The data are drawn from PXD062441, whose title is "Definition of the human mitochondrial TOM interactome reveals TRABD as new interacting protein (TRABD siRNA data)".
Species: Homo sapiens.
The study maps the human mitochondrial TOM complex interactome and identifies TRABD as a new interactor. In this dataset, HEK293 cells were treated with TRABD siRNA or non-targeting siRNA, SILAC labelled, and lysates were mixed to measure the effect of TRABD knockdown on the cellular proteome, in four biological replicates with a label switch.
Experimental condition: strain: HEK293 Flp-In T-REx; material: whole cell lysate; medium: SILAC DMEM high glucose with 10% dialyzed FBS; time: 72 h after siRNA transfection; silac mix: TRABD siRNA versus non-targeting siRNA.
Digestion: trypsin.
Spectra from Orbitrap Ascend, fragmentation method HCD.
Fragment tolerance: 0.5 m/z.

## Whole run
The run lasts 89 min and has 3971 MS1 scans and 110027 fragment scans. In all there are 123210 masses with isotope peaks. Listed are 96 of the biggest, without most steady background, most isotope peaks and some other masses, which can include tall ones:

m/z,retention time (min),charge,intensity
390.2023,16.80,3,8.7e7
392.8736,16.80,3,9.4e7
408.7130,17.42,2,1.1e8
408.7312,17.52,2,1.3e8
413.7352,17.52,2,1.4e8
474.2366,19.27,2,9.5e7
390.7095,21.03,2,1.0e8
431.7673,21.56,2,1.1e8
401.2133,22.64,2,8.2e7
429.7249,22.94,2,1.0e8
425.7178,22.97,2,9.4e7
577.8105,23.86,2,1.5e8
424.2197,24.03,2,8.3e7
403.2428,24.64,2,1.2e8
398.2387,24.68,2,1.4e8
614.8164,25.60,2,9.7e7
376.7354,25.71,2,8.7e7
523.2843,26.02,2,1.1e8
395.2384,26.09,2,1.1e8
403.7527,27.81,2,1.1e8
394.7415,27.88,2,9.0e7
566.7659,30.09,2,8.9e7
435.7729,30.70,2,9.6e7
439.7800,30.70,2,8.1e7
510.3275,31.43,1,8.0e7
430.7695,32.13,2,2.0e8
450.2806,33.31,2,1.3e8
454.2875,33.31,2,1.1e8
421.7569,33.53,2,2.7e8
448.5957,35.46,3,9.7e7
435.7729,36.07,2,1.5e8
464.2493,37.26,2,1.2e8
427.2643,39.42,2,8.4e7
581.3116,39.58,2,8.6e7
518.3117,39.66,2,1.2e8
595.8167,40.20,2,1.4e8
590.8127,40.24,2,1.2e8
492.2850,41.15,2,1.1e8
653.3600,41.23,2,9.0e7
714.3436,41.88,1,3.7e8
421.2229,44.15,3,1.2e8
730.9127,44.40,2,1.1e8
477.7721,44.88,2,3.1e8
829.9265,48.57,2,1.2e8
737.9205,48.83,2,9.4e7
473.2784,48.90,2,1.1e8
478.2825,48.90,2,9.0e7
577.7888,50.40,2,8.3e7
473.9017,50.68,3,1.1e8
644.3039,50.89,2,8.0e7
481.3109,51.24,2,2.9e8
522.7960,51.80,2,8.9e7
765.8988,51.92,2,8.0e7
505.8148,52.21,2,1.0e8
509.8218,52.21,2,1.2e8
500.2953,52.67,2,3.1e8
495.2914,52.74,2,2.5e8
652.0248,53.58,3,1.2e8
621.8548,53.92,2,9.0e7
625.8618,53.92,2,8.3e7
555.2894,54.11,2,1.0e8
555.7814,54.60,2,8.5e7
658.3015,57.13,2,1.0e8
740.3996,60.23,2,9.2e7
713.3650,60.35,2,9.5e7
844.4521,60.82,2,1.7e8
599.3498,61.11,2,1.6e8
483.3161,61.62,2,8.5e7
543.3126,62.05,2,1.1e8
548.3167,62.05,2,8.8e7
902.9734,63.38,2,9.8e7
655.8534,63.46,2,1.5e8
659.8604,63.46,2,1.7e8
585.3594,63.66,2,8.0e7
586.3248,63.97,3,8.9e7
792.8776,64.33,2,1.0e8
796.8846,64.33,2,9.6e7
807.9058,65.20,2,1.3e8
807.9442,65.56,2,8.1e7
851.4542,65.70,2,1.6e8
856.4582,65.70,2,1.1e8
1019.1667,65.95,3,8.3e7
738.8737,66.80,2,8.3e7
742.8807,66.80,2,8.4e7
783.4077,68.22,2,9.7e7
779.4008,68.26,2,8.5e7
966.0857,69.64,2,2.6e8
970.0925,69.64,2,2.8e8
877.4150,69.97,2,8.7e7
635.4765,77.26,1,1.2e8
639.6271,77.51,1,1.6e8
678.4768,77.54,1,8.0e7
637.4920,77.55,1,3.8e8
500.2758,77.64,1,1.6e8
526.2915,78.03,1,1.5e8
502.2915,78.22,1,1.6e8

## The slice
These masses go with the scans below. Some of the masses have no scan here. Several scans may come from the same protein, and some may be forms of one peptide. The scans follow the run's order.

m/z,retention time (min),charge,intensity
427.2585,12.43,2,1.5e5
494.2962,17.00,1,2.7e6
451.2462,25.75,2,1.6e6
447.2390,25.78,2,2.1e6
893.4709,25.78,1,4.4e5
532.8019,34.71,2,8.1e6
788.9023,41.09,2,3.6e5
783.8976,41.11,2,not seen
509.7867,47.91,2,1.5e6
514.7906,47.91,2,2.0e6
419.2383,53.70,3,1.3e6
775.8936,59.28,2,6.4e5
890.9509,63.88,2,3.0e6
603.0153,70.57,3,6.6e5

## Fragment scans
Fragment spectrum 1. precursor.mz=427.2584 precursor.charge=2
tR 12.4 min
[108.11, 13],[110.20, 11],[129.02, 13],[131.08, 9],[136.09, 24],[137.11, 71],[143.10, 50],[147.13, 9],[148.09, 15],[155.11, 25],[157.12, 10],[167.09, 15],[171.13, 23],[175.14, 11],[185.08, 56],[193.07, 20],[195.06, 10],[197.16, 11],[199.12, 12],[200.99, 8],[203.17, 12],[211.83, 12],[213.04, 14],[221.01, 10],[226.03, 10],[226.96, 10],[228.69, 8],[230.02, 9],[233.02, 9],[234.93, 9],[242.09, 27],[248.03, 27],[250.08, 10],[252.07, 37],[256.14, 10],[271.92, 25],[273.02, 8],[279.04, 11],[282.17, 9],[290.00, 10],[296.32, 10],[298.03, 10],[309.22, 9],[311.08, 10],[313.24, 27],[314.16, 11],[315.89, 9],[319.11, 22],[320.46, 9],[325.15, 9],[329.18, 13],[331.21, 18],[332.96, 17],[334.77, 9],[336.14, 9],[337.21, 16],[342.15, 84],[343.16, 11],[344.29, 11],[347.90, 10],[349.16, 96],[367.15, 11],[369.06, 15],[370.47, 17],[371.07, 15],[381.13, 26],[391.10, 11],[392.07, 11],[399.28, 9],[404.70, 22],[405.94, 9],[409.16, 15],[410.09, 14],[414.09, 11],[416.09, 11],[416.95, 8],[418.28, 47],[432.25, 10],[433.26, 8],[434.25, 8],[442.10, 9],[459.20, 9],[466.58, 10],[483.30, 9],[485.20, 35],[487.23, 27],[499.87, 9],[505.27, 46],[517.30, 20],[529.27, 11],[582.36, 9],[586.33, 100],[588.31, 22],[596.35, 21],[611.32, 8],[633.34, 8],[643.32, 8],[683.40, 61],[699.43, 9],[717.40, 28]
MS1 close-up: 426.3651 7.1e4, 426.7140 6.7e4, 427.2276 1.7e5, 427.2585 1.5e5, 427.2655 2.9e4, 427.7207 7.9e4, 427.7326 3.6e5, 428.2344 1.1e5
Rank 1: K[+8.0142]EAPAPPK[+8.0142] (confidence 0.99)
Source protein: Large ribosomal subunit protein uL23 (RPL23A, P62750)
Labelled peaks: [(137.11, "y1-H2O"), (155.11, "y1"), (252.07, "y2"), (309.22, "a3"), (331.21, "y3-H2O"), (337.21, "b3"), (349.16, "y3"), (418.28, "precursor-H2O²⁺"), (434.25, "b4"), (487.23, "b5-H2O"), (505.27, "b5"), (517.30, "y5"), (588.31, "y6"), (717.40, "y7")]

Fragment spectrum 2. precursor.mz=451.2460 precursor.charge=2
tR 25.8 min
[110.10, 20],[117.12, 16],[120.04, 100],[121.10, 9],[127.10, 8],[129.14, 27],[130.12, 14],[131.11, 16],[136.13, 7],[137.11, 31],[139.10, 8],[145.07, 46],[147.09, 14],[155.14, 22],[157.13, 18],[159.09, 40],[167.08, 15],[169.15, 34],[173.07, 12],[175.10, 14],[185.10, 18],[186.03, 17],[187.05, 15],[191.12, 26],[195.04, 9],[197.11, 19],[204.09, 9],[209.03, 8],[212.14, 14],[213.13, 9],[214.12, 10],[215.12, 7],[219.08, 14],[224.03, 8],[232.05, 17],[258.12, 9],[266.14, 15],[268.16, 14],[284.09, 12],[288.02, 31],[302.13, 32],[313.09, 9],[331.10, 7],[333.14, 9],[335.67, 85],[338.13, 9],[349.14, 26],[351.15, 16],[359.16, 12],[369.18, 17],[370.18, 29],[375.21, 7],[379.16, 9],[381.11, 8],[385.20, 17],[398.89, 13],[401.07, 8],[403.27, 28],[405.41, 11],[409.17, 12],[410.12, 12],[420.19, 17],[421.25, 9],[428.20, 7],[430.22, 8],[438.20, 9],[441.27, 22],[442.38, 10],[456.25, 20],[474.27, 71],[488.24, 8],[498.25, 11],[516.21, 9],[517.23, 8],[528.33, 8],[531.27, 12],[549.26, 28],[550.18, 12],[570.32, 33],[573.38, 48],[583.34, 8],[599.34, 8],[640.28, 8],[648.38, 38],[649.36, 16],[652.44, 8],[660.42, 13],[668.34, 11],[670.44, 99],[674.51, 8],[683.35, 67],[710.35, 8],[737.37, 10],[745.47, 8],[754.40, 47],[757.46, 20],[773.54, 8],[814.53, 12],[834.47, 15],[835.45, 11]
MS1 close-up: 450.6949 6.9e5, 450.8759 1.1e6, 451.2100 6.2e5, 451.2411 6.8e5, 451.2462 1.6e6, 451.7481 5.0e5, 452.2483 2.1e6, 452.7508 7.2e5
Rank 1: SGSPVATFK[+8.0142] (confidence 0.99)
Source protein: Glutamate-rich WD repeat-containing protein 1 (GRWD1, Q9BQ67)
Labelled peaks: [(117.12, "a2"), (120.04, "Imm-F"), (127.10, "b2-H2O"), (137.11, "y1-H2O"), (145.07, "b2"), (155.14, "y1"), (204.09, "a3"), (214.12, "b3-H2O"), (232.05, "b3"), (302.13, "y2"), (335.67, "y6²⁺"), (385.20, "y3-H2O"), (403.27, "y3"), (428.20, "b5"), (456.25, "y4-H2O"), (474.27, "y4"), (573.38, "y5"), (583.34, "b7-NH3"), (652.44, "y6-H2O"), (670.44, "y6"), (757.46, "y7"), (814.53, "y8")]

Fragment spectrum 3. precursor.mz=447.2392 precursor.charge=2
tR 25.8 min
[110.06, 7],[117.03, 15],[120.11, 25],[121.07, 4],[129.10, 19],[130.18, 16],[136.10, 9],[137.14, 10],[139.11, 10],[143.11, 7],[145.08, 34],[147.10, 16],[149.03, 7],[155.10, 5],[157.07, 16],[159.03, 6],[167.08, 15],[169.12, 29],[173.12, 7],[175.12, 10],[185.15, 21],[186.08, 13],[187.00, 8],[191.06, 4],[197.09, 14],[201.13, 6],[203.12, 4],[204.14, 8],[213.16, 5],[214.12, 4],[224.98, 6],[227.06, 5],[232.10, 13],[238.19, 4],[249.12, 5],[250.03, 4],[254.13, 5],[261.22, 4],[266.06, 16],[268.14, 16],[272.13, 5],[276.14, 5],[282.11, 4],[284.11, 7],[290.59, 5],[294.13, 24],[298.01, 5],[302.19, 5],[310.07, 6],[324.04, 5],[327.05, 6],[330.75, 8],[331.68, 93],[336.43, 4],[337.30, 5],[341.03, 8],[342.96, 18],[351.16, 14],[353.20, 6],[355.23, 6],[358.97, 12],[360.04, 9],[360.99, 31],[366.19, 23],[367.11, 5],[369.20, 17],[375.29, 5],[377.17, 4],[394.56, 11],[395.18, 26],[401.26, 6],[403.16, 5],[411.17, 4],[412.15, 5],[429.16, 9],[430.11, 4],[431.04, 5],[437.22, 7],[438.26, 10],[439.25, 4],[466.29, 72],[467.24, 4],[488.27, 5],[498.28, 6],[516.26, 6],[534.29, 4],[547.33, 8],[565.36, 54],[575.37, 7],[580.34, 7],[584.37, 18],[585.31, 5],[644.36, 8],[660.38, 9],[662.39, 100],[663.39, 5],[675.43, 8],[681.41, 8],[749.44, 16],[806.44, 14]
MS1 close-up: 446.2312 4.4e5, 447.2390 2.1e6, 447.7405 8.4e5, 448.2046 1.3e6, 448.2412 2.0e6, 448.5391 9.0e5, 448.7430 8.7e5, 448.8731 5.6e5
Compared with scan 2, this peptide measures about 8.01 Da lighter. Shared peaks include scan 2's b2 and b3. Moved by the same mass: that scan's y1 to 147.10, y2 to 294.13, y3 to 395.18, y4 to 466.29, y5 to 565.36.
Rank 1: SGSPVATFK (confidence 0.99)
Source protein: Glutamate-rich WD repeat-containing protein 1 (GRWD1, Q9BQ67)
Labelled peaks: [(117.03, "a2"), (120.11, "Imm-F"), (129.10, "y1-H2O"), (145.08, "b2"), (147.10, "y1"), (204.14, "a3"), (232.10, "b3"), (276.14, "y2-H2O"), (294.13, "y2"), (331.68, "y6²⁺"), (395.18, "y3"), (438.26, "precursor-H2O²⁺"), (466.29, "y4"), (467.24, "y4 iso1"), (547.33, "y5-H2O"), (565.36, "y5"), (644.36, "y6-H2O"), (662.39, "y6"), (663.39, "y6 iso1"), (749.44, "y7"), (806.44, "y8")]

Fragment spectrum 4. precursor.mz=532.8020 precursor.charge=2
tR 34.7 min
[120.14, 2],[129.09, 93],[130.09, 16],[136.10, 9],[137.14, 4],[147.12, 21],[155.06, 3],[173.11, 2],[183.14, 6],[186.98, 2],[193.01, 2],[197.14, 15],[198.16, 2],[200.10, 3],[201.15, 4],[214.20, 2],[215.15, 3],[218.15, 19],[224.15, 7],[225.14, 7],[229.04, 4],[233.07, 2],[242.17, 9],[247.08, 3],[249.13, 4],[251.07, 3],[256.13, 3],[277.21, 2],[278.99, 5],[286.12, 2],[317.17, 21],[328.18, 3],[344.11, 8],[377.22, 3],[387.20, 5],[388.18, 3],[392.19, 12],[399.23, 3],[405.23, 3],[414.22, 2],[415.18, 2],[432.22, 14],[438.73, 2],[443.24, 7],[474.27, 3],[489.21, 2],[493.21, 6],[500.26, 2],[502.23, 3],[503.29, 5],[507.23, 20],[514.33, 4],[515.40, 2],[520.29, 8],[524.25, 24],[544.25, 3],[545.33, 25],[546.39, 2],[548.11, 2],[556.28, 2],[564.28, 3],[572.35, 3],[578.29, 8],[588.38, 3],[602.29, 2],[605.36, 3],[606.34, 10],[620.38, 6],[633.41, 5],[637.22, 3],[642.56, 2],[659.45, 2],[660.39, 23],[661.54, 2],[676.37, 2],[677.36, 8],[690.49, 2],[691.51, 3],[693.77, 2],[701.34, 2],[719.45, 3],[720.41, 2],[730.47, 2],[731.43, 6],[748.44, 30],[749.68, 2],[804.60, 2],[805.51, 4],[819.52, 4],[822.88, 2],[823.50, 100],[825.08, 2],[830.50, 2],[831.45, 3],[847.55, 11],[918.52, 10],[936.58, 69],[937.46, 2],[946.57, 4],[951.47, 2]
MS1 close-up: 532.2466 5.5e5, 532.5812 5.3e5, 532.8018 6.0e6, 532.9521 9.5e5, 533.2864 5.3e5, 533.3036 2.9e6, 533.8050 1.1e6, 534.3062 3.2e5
Rank 1: KLYDIDVAK (confidence 0.99)
Source protein: Large ribosomal subunit protein uL23 (RPL23A, P62750)
Labelled peaks: [(129.09, "y1-H2O"), (136.10, "Imm-Y"), (147.12, "y1"), (201.15, "y2-NH3"), (218.15, "y2"), (224.15, "b2-H2O"), (242.17, "b2"), (317.17, "y3"), (377.22, "a3"), (387.20, "b3-H2O"), (405.23, "b3"), (432.22, "y4"), (502.23, "b4-H2O"), (503.29, "b4-NH3"), (520.29, "b4"), (545.33, "y5"), (546.39, "y5 iso1"), (605.36, "a5"), (633.41, "b5"), (660.39, "y6"), (661.54, "y6 iso1"), (731.43, "b6-NH3"), (748.44, "b6"), (805.51, "y7-H2O"), (819.52, "a7"), (823.50, "y7"), (847.55, "b7"), (918.52, "b8"), (936.58, "y8"), (937.46, "y8 iso1")]

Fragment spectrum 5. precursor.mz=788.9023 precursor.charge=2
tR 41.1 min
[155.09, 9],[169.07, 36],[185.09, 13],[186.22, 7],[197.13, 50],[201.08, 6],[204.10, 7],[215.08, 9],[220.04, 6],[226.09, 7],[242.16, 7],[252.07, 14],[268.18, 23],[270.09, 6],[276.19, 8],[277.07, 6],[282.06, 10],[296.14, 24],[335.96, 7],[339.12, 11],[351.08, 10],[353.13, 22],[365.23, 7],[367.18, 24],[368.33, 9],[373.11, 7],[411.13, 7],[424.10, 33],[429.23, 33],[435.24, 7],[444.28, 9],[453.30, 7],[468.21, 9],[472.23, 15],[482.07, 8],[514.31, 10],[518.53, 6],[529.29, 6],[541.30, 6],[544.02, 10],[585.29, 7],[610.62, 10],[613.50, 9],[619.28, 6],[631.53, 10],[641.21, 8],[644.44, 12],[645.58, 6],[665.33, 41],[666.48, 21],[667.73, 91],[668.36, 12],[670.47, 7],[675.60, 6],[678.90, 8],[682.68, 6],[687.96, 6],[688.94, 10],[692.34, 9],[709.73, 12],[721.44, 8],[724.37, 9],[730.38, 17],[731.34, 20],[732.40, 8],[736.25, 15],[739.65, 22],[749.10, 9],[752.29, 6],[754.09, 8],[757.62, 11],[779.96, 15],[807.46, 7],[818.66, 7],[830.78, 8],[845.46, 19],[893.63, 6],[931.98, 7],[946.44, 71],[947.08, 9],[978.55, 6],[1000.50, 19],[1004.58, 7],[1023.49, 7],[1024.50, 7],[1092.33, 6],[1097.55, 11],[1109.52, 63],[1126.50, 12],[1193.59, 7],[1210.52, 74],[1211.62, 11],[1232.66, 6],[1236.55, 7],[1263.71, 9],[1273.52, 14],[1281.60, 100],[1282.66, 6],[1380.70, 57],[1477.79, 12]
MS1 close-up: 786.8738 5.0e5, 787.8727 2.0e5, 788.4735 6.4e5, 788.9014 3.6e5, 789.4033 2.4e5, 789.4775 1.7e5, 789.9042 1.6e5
Rank 1: VPVATYTNSSQPFR[+10.0083] (confidence 0.99)
Source protein: DNA polymerase delta subunit 2 (POLD2, P49005)
Labelled peaks: [(169.07, "a2"), (185.09, "y1"), (197.13, "b2"), (268.18, "a3"), (296.14, "b3"), (367.18, "b4"), (411.13, "y3-H2O"), (429.23, "y3"), (468.21, "b5"), (641.21, "y11²⁺"), (644.44, "y5"), (645.58, "y5 iso1"), (730.38, "y13-H2O²⁺"), (731.34, "y6"), (732.40, "b7"), (739.65, "y13²⁺"), (779.96, "precursor-H2O²⁺"), (845.46, "y7"), (946.44, "y8"), (1109.52, "y9"), (1193.59, "y10-NH3"), (1210.52, "y10"), (1211.62, "y10 iso1"), (1281.60, "y11"), (1282.66, "y11 iso1"), (1380.70, "y12"), (1477.79, "y13")]

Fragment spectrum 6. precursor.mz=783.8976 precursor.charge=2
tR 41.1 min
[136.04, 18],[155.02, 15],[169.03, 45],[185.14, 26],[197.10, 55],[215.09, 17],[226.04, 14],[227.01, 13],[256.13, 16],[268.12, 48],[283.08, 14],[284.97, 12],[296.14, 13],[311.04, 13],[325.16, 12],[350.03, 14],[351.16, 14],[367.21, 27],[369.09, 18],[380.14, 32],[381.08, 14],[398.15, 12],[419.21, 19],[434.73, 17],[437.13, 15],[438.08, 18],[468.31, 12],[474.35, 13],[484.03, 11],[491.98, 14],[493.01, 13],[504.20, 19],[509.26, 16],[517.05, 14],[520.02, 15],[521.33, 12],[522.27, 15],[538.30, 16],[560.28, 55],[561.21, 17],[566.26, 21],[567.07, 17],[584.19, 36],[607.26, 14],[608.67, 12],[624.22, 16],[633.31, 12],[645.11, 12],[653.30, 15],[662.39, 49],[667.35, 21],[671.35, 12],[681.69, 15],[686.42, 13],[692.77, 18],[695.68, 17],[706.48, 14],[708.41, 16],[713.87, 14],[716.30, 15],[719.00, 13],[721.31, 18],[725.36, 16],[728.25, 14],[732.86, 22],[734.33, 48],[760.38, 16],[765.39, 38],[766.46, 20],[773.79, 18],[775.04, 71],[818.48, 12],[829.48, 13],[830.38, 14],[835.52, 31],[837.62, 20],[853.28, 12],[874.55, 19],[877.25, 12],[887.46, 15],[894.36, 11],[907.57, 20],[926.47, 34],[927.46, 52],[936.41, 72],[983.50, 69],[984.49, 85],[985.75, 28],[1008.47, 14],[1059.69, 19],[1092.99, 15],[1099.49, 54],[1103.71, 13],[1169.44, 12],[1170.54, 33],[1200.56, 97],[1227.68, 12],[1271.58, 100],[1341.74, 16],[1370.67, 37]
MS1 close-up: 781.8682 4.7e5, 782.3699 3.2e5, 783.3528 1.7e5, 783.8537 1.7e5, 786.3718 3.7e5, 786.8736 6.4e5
Compared with scan 5, this peptide measures about 10.01 Da lighter. Recurring here: that scan's b2, b3, b4 and b5. Moved by the same mass: that scan's y3 to 419.21, y6 to 721.31, y7 to 835.52, y8 to 936.41, y9 to 1099.49.
Rank 1: VPVATYTNSSQPFR (confidence 0.99)
Source protein: DNA polymerase delta subunit 2 (POLD2, P49005)
Labelled peaks: [(136.04, "Imm-Y"), (169.03, "a2"), (197.10, "b2"), (268.12, "a3"), (296.14, "b3"), (367.21, "b4"), (419.21, "y3"), (468.31, "b5"), (721.31, "y6"), (734.33, "y13²⁺"), (775.04, "precursor-H2O²⁺"), (835.52, "y7"), (936.41, "y8"), (1099.49, "y9"), (1200.56, "y10"), (1227.68, "b12-H2O"), (1271.58, "y11"), (1370.67, "y12")]

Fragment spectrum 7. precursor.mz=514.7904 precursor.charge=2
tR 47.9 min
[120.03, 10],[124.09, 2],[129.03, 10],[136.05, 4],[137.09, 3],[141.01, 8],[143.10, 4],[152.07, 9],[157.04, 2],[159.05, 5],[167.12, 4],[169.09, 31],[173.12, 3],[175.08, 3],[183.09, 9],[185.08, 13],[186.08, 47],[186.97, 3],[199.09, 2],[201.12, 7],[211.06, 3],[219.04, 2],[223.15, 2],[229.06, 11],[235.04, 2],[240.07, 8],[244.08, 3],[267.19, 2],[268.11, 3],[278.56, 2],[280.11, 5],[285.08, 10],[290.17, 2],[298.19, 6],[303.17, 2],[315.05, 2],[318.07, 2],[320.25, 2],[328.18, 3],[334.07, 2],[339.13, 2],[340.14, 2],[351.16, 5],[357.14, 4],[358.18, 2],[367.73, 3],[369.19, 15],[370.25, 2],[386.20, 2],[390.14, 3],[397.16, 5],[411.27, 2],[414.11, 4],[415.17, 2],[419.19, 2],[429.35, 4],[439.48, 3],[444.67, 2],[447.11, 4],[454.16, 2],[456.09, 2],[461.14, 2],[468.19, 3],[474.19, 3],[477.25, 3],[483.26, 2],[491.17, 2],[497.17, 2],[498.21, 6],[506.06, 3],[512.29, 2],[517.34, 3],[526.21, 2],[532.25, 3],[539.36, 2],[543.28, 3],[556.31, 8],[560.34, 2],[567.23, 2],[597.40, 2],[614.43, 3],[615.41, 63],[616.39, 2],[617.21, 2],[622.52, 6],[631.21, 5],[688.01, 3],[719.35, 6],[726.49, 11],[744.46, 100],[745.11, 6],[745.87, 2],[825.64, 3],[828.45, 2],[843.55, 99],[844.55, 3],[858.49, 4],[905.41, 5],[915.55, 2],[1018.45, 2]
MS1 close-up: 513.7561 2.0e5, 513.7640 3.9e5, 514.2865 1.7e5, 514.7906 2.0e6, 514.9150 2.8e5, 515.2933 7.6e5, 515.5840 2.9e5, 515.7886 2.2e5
Rank 1: GQVEVFALR[+10.0083] (confidence 0.99)
Source protein: Glutamate-rich WD repeat-containing protein 1 (GRWD1, Q9BQ67)
Labelled peaks: [(120.03, "Imm-F"), (167.12, "y1-H2O"), (169.09, "b2-NH3"), (185.08, "y1"), (186.08, "b2"), (268.11, "b3-NH3"), (285.08, "b3"), (298.19, "y2"), (369.19, "y3"), (370.25, "y3 iso1"), (397.16, "b4-NH3"), (414.11, "b4"), (597.40, "y5-H2O"), (615.41, "y5"), (616.39, "y5 iso1"), (726.49, "y6-H2O"), (744.46, "y6"), (843.55, "y7")]

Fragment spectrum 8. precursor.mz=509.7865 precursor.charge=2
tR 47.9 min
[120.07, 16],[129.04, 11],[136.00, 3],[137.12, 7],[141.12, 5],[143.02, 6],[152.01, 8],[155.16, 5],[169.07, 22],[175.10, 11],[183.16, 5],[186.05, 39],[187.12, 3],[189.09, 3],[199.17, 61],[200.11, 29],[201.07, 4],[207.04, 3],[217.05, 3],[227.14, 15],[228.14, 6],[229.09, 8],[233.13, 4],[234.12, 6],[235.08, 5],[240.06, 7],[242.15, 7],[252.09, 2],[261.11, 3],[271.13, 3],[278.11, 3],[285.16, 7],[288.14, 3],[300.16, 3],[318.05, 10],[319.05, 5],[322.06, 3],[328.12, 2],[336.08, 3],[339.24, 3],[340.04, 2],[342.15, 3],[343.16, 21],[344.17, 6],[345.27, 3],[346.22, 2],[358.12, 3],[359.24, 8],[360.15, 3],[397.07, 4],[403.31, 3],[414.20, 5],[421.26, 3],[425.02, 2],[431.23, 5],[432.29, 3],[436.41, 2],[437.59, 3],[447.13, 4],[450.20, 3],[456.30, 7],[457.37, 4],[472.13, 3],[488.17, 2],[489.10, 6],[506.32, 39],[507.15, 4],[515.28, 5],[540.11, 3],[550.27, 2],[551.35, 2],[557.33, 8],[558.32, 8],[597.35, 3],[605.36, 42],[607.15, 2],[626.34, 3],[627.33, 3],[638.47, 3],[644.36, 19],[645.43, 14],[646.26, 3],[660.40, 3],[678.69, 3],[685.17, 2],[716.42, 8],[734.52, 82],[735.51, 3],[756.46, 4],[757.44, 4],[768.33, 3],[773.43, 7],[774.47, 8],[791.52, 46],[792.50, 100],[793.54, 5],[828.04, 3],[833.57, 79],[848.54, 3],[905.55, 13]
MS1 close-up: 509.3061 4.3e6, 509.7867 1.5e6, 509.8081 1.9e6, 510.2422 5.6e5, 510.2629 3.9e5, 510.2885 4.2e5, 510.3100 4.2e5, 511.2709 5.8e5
Relative to scan 7, the neutral mass is about 10.01 Da lighter. Shared peaks include that scan's b2, b3 and b4. Moved by the same mass: that scan's y1 to 175.10, y2 to 288.14, y3 to 359.24, y5 to 605.36, y6 to 734.52.
Rank 1: GQVEVFALR (confidence 0.99)
Source protein: Glutamate-rich WD repeat-containing protein 1 (GRWD1, Q9BQ67)
Labelled peaks: [(120.07, "Imm-F"), (169.07, "b2-NH3"), (175.10, "y1"), (186.05, "b2"), (285.16, "b3"), (288.14, "y2"), (359.24, "y3"), (414.20, "b4"), (506.32, "y4"), (507.15, "y4 iso1"), (605.36, "y5"), (660.40, "b6"), (716.42, "y6-H2O"), (734.52, "y6"), (735.51, "y6 iso1"), (833.57, "y7")]

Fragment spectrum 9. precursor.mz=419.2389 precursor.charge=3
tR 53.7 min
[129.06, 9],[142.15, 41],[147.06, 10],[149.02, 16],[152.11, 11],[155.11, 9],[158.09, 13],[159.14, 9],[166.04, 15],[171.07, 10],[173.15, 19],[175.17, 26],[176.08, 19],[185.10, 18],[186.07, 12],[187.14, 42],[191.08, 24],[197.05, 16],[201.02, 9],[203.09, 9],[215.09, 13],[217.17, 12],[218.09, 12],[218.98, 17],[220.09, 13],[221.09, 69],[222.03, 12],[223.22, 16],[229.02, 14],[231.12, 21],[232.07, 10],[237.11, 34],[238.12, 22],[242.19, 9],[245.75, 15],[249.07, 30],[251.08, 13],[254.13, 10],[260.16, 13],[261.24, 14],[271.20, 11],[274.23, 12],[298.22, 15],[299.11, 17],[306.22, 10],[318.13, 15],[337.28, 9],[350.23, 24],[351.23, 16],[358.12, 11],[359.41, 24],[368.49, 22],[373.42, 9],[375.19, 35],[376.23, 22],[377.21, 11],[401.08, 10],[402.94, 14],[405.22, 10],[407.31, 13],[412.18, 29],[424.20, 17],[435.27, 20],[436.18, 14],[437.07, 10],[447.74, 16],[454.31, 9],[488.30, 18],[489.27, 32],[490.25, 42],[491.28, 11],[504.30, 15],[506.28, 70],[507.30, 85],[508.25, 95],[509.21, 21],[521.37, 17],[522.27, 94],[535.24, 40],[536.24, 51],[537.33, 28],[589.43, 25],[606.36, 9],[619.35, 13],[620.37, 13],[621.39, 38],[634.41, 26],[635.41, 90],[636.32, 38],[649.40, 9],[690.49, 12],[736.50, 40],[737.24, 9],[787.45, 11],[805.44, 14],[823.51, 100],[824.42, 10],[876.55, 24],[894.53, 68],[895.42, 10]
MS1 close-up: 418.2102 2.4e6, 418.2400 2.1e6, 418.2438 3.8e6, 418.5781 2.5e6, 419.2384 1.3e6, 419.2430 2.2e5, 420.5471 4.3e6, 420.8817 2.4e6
Rank 1: ALLSSYLVAYR (confidence 0.90)
Source protein: Protein FAM200A (FAM200A, Q8TCP9) (or a close relative)
Labelled peaks: [(175.17, "y1"), (185.10, "b2"), (237.11, "b5²⁺"), (298.22, "b3"), (375.19, "b7²⁺"), (490.25, "y4-H2O"), (491.28, "y4-H2O iso1"), (508.25, "y4"), (509.21, "y4 iso1"), (536.24, "y9²⁺"), (621.39, "y5"), (635.41, "b6"), (636.32, "b6 iso1")]

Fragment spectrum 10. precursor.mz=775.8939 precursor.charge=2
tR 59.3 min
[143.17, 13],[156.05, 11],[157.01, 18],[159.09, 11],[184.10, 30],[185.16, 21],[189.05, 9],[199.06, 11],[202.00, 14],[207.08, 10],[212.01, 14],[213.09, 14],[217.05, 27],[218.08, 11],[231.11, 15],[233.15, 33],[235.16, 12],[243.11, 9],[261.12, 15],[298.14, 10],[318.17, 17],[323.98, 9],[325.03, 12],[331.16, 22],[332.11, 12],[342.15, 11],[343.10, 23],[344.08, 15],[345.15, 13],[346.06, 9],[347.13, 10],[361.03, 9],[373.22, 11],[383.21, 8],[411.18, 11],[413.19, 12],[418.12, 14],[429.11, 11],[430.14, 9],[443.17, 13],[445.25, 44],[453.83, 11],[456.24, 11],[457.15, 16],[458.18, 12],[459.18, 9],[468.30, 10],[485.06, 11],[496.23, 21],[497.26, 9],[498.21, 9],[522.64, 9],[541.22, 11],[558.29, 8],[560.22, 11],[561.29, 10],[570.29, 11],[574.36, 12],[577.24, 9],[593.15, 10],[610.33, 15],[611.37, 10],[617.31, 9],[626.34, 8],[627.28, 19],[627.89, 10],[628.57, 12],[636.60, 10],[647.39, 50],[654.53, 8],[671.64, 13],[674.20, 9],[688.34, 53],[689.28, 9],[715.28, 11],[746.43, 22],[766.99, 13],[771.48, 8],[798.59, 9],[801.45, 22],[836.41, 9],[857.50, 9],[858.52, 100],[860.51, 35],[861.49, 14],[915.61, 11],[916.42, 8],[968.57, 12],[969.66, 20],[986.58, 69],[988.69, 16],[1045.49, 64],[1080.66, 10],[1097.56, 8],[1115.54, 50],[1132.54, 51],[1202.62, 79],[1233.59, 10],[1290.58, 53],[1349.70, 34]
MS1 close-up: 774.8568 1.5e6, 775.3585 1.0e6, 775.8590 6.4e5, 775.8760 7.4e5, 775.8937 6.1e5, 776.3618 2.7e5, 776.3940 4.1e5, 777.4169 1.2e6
Rank 1: FLGTSGQNVSDIFR[+10.0083] (confidence 0.99)
Source protein: DNA polymerase delta subunit 2 (POLD2, P49005)
Labelled peaks: [(185.16, "y1"), (233.15, "a2"), (243.11, "b2-H2O"), (261.12, "b2"), (318.17, "b3"), (445.25, "y3"), (560.22, "y4"), (617.31, "y11²⁺"), (647.39, "y5"), (746.43, "y6"), (766.99, "precursor-H2O²⁺"), (860.51, "y7"), (861.49, "y7 iso1"), (1045.49, "y9"), (1115.54, "y10-NH3"), (1132.54, "y10"), (1233.59, "y11"), (1290.58, "y12")]

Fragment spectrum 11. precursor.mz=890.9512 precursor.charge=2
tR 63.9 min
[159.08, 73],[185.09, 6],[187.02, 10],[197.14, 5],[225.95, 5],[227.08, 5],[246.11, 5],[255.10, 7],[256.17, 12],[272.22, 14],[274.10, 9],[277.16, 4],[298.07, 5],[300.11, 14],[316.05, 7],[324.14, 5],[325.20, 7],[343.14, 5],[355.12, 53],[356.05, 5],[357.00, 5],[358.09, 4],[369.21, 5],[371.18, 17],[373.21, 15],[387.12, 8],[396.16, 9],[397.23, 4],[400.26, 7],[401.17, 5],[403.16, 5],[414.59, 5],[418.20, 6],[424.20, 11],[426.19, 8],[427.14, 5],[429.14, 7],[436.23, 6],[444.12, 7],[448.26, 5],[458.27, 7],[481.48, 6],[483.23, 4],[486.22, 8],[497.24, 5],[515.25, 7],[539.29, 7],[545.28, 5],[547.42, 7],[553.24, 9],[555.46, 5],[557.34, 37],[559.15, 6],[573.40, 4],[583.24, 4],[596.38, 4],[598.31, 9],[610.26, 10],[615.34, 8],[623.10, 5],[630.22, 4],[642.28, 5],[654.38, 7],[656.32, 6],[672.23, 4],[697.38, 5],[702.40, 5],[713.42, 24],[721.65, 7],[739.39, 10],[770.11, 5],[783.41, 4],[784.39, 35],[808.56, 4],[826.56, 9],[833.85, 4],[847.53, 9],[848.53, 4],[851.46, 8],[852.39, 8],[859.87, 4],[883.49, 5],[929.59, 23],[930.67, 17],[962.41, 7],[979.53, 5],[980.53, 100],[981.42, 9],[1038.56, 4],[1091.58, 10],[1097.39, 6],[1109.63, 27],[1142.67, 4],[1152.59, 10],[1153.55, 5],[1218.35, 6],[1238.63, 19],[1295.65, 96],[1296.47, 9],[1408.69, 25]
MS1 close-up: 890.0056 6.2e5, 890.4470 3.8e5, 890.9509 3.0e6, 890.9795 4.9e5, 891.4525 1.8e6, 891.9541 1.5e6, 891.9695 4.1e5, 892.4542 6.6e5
Rank 1: VSWLGEEPVAGVWSEK[+8.0142] (confidence 0.99)
Source protein: Glutamate-rich WD repeat-containing protein 1 (GRWD1, Q9BQ67)
Labelled peaks: [(187.02, "b2"), (355.12, "b3-H2O"), (356.05, "b3-H2O iso1"), (371.18, "y3"), (373.21, "b3"), (458.27, "a4"), (486.22, "b4"), (515.25, "a5"), (539.29, "y4-H2O"), (557.34, "y4"), (654.38, "b6-H2O"), (656.32, "y5"), (713.42, "y6"), (783.41, "b7-H2O"), (784.39, "y7"), (883.49, "y8"), (979.53, "b9-H2O"), (980.53, "y9"), (981.42, "y9 iso1"), (1091.58, "y10-H2O"), (1109.63, "y10"), (1238.63, "y11"), (1295.65, "y12"), (1296.47, "y12 iso1"), (1408.69, "y13")]

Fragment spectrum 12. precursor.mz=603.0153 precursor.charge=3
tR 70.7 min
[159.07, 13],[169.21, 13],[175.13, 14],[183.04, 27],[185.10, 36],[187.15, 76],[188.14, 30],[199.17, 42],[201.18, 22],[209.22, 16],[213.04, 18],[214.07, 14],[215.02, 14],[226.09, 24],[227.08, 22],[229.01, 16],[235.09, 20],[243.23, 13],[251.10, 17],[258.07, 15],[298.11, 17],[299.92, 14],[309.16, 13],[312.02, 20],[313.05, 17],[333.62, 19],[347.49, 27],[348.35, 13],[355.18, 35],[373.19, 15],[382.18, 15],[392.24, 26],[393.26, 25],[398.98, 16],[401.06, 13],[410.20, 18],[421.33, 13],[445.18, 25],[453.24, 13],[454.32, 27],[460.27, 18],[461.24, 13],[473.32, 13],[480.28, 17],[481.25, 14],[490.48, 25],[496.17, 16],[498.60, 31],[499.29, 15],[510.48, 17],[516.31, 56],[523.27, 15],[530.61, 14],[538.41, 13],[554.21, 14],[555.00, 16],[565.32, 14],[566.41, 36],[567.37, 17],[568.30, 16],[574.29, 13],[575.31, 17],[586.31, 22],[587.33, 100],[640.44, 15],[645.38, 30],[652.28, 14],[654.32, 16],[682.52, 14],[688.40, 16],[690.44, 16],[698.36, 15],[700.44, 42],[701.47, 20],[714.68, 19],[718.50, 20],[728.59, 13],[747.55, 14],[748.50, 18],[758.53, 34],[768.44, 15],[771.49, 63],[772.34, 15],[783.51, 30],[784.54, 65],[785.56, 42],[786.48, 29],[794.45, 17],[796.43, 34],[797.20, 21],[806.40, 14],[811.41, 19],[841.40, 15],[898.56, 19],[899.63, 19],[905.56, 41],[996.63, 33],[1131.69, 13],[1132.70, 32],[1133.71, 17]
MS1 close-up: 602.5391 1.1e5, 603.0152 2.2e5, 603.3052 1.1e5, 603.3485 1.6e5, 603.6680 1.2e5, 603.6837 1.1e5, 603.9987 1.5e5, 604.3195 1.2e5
Rank 1: LLQVVEEPQALAAFLR[+10.0083] (confidence 0.99)
Source protein: Glutamate-rich WD repeat-containing protein 1 (GRWD1, Q9BQ67)
Labelled peaks: [(185.10, "y1"), (199.17, "a2"), (298.11, "y2"), (355.18, "b3"), (445.18, "y3"), (454.32, "b4"), (498.60, "y9²⁺"), (516.31, "y4"), (587.33, "y5"), (700.44, "y6"), (701.47, "y6 iso1"), (771.49, "y7"), (772.34, "y7 iso1"), (794.45, "b7-NH3"), (811.41, "b7"), (996.63, "y9")]

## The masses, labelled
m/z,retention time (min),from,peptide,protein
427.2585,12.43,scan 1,K[+8.0142]EAPAPPK[+8.0142],RPL23A
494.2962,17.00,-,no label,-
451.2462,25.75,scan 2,SGSPVATFK[+8.0142],GRWD1
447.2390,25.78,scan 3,SGSPVATFK,GRWD1
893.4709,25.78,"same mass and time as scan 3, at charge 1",SGSPVATFK,GRWD1
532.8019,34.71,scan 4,KLYDIDVAK,RPL23A
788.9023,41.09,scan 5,VPVATYTNSSQPFR[+10.0083],POLD2
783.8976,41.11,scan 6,VPVATYTNSSQPFR,POLD2
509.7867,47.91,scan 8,GQVEVFALR,GRWD1
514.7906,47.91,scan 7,GQVEVFALR[+10.0083],GRWD1
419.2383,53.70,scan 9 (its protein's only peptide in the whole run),ALLSSYLVAYR,FAM200A (or a close relative) (rests on one peptide)
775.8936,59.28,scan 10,FLGTSGQNVSDIFR[+10.0083],POLD2
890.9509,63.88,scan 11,VSWLGEEPVAGVWSEK[+8.0142],GRWD1
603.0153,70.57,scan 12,LLQVVEEPQALAAFLR[+10.0083],GRWD1

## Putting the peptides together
- Scans 1 and 4: 2 peptides of Large ribosomal subunit protein uL23 (RPL23A, P62750). These scans cover residues 7-14 and 115-123 of its 156 residues.
- Scans 2, 3, 7, 8, 11 and 12: 4 peptides of Glutamate-rich WD repeat-containing protein 1 (GRWD1, Q9BQ67). These scans cover residues 157-181, 183-198 and 342-350 of its 446 residues.
- Scans 5, 6 and 10: 2 peptides of DNA polymerase delta subunit 2 (POLD2, P49005). These scans cover residues 27-40 and 341-354 of its 469 residues.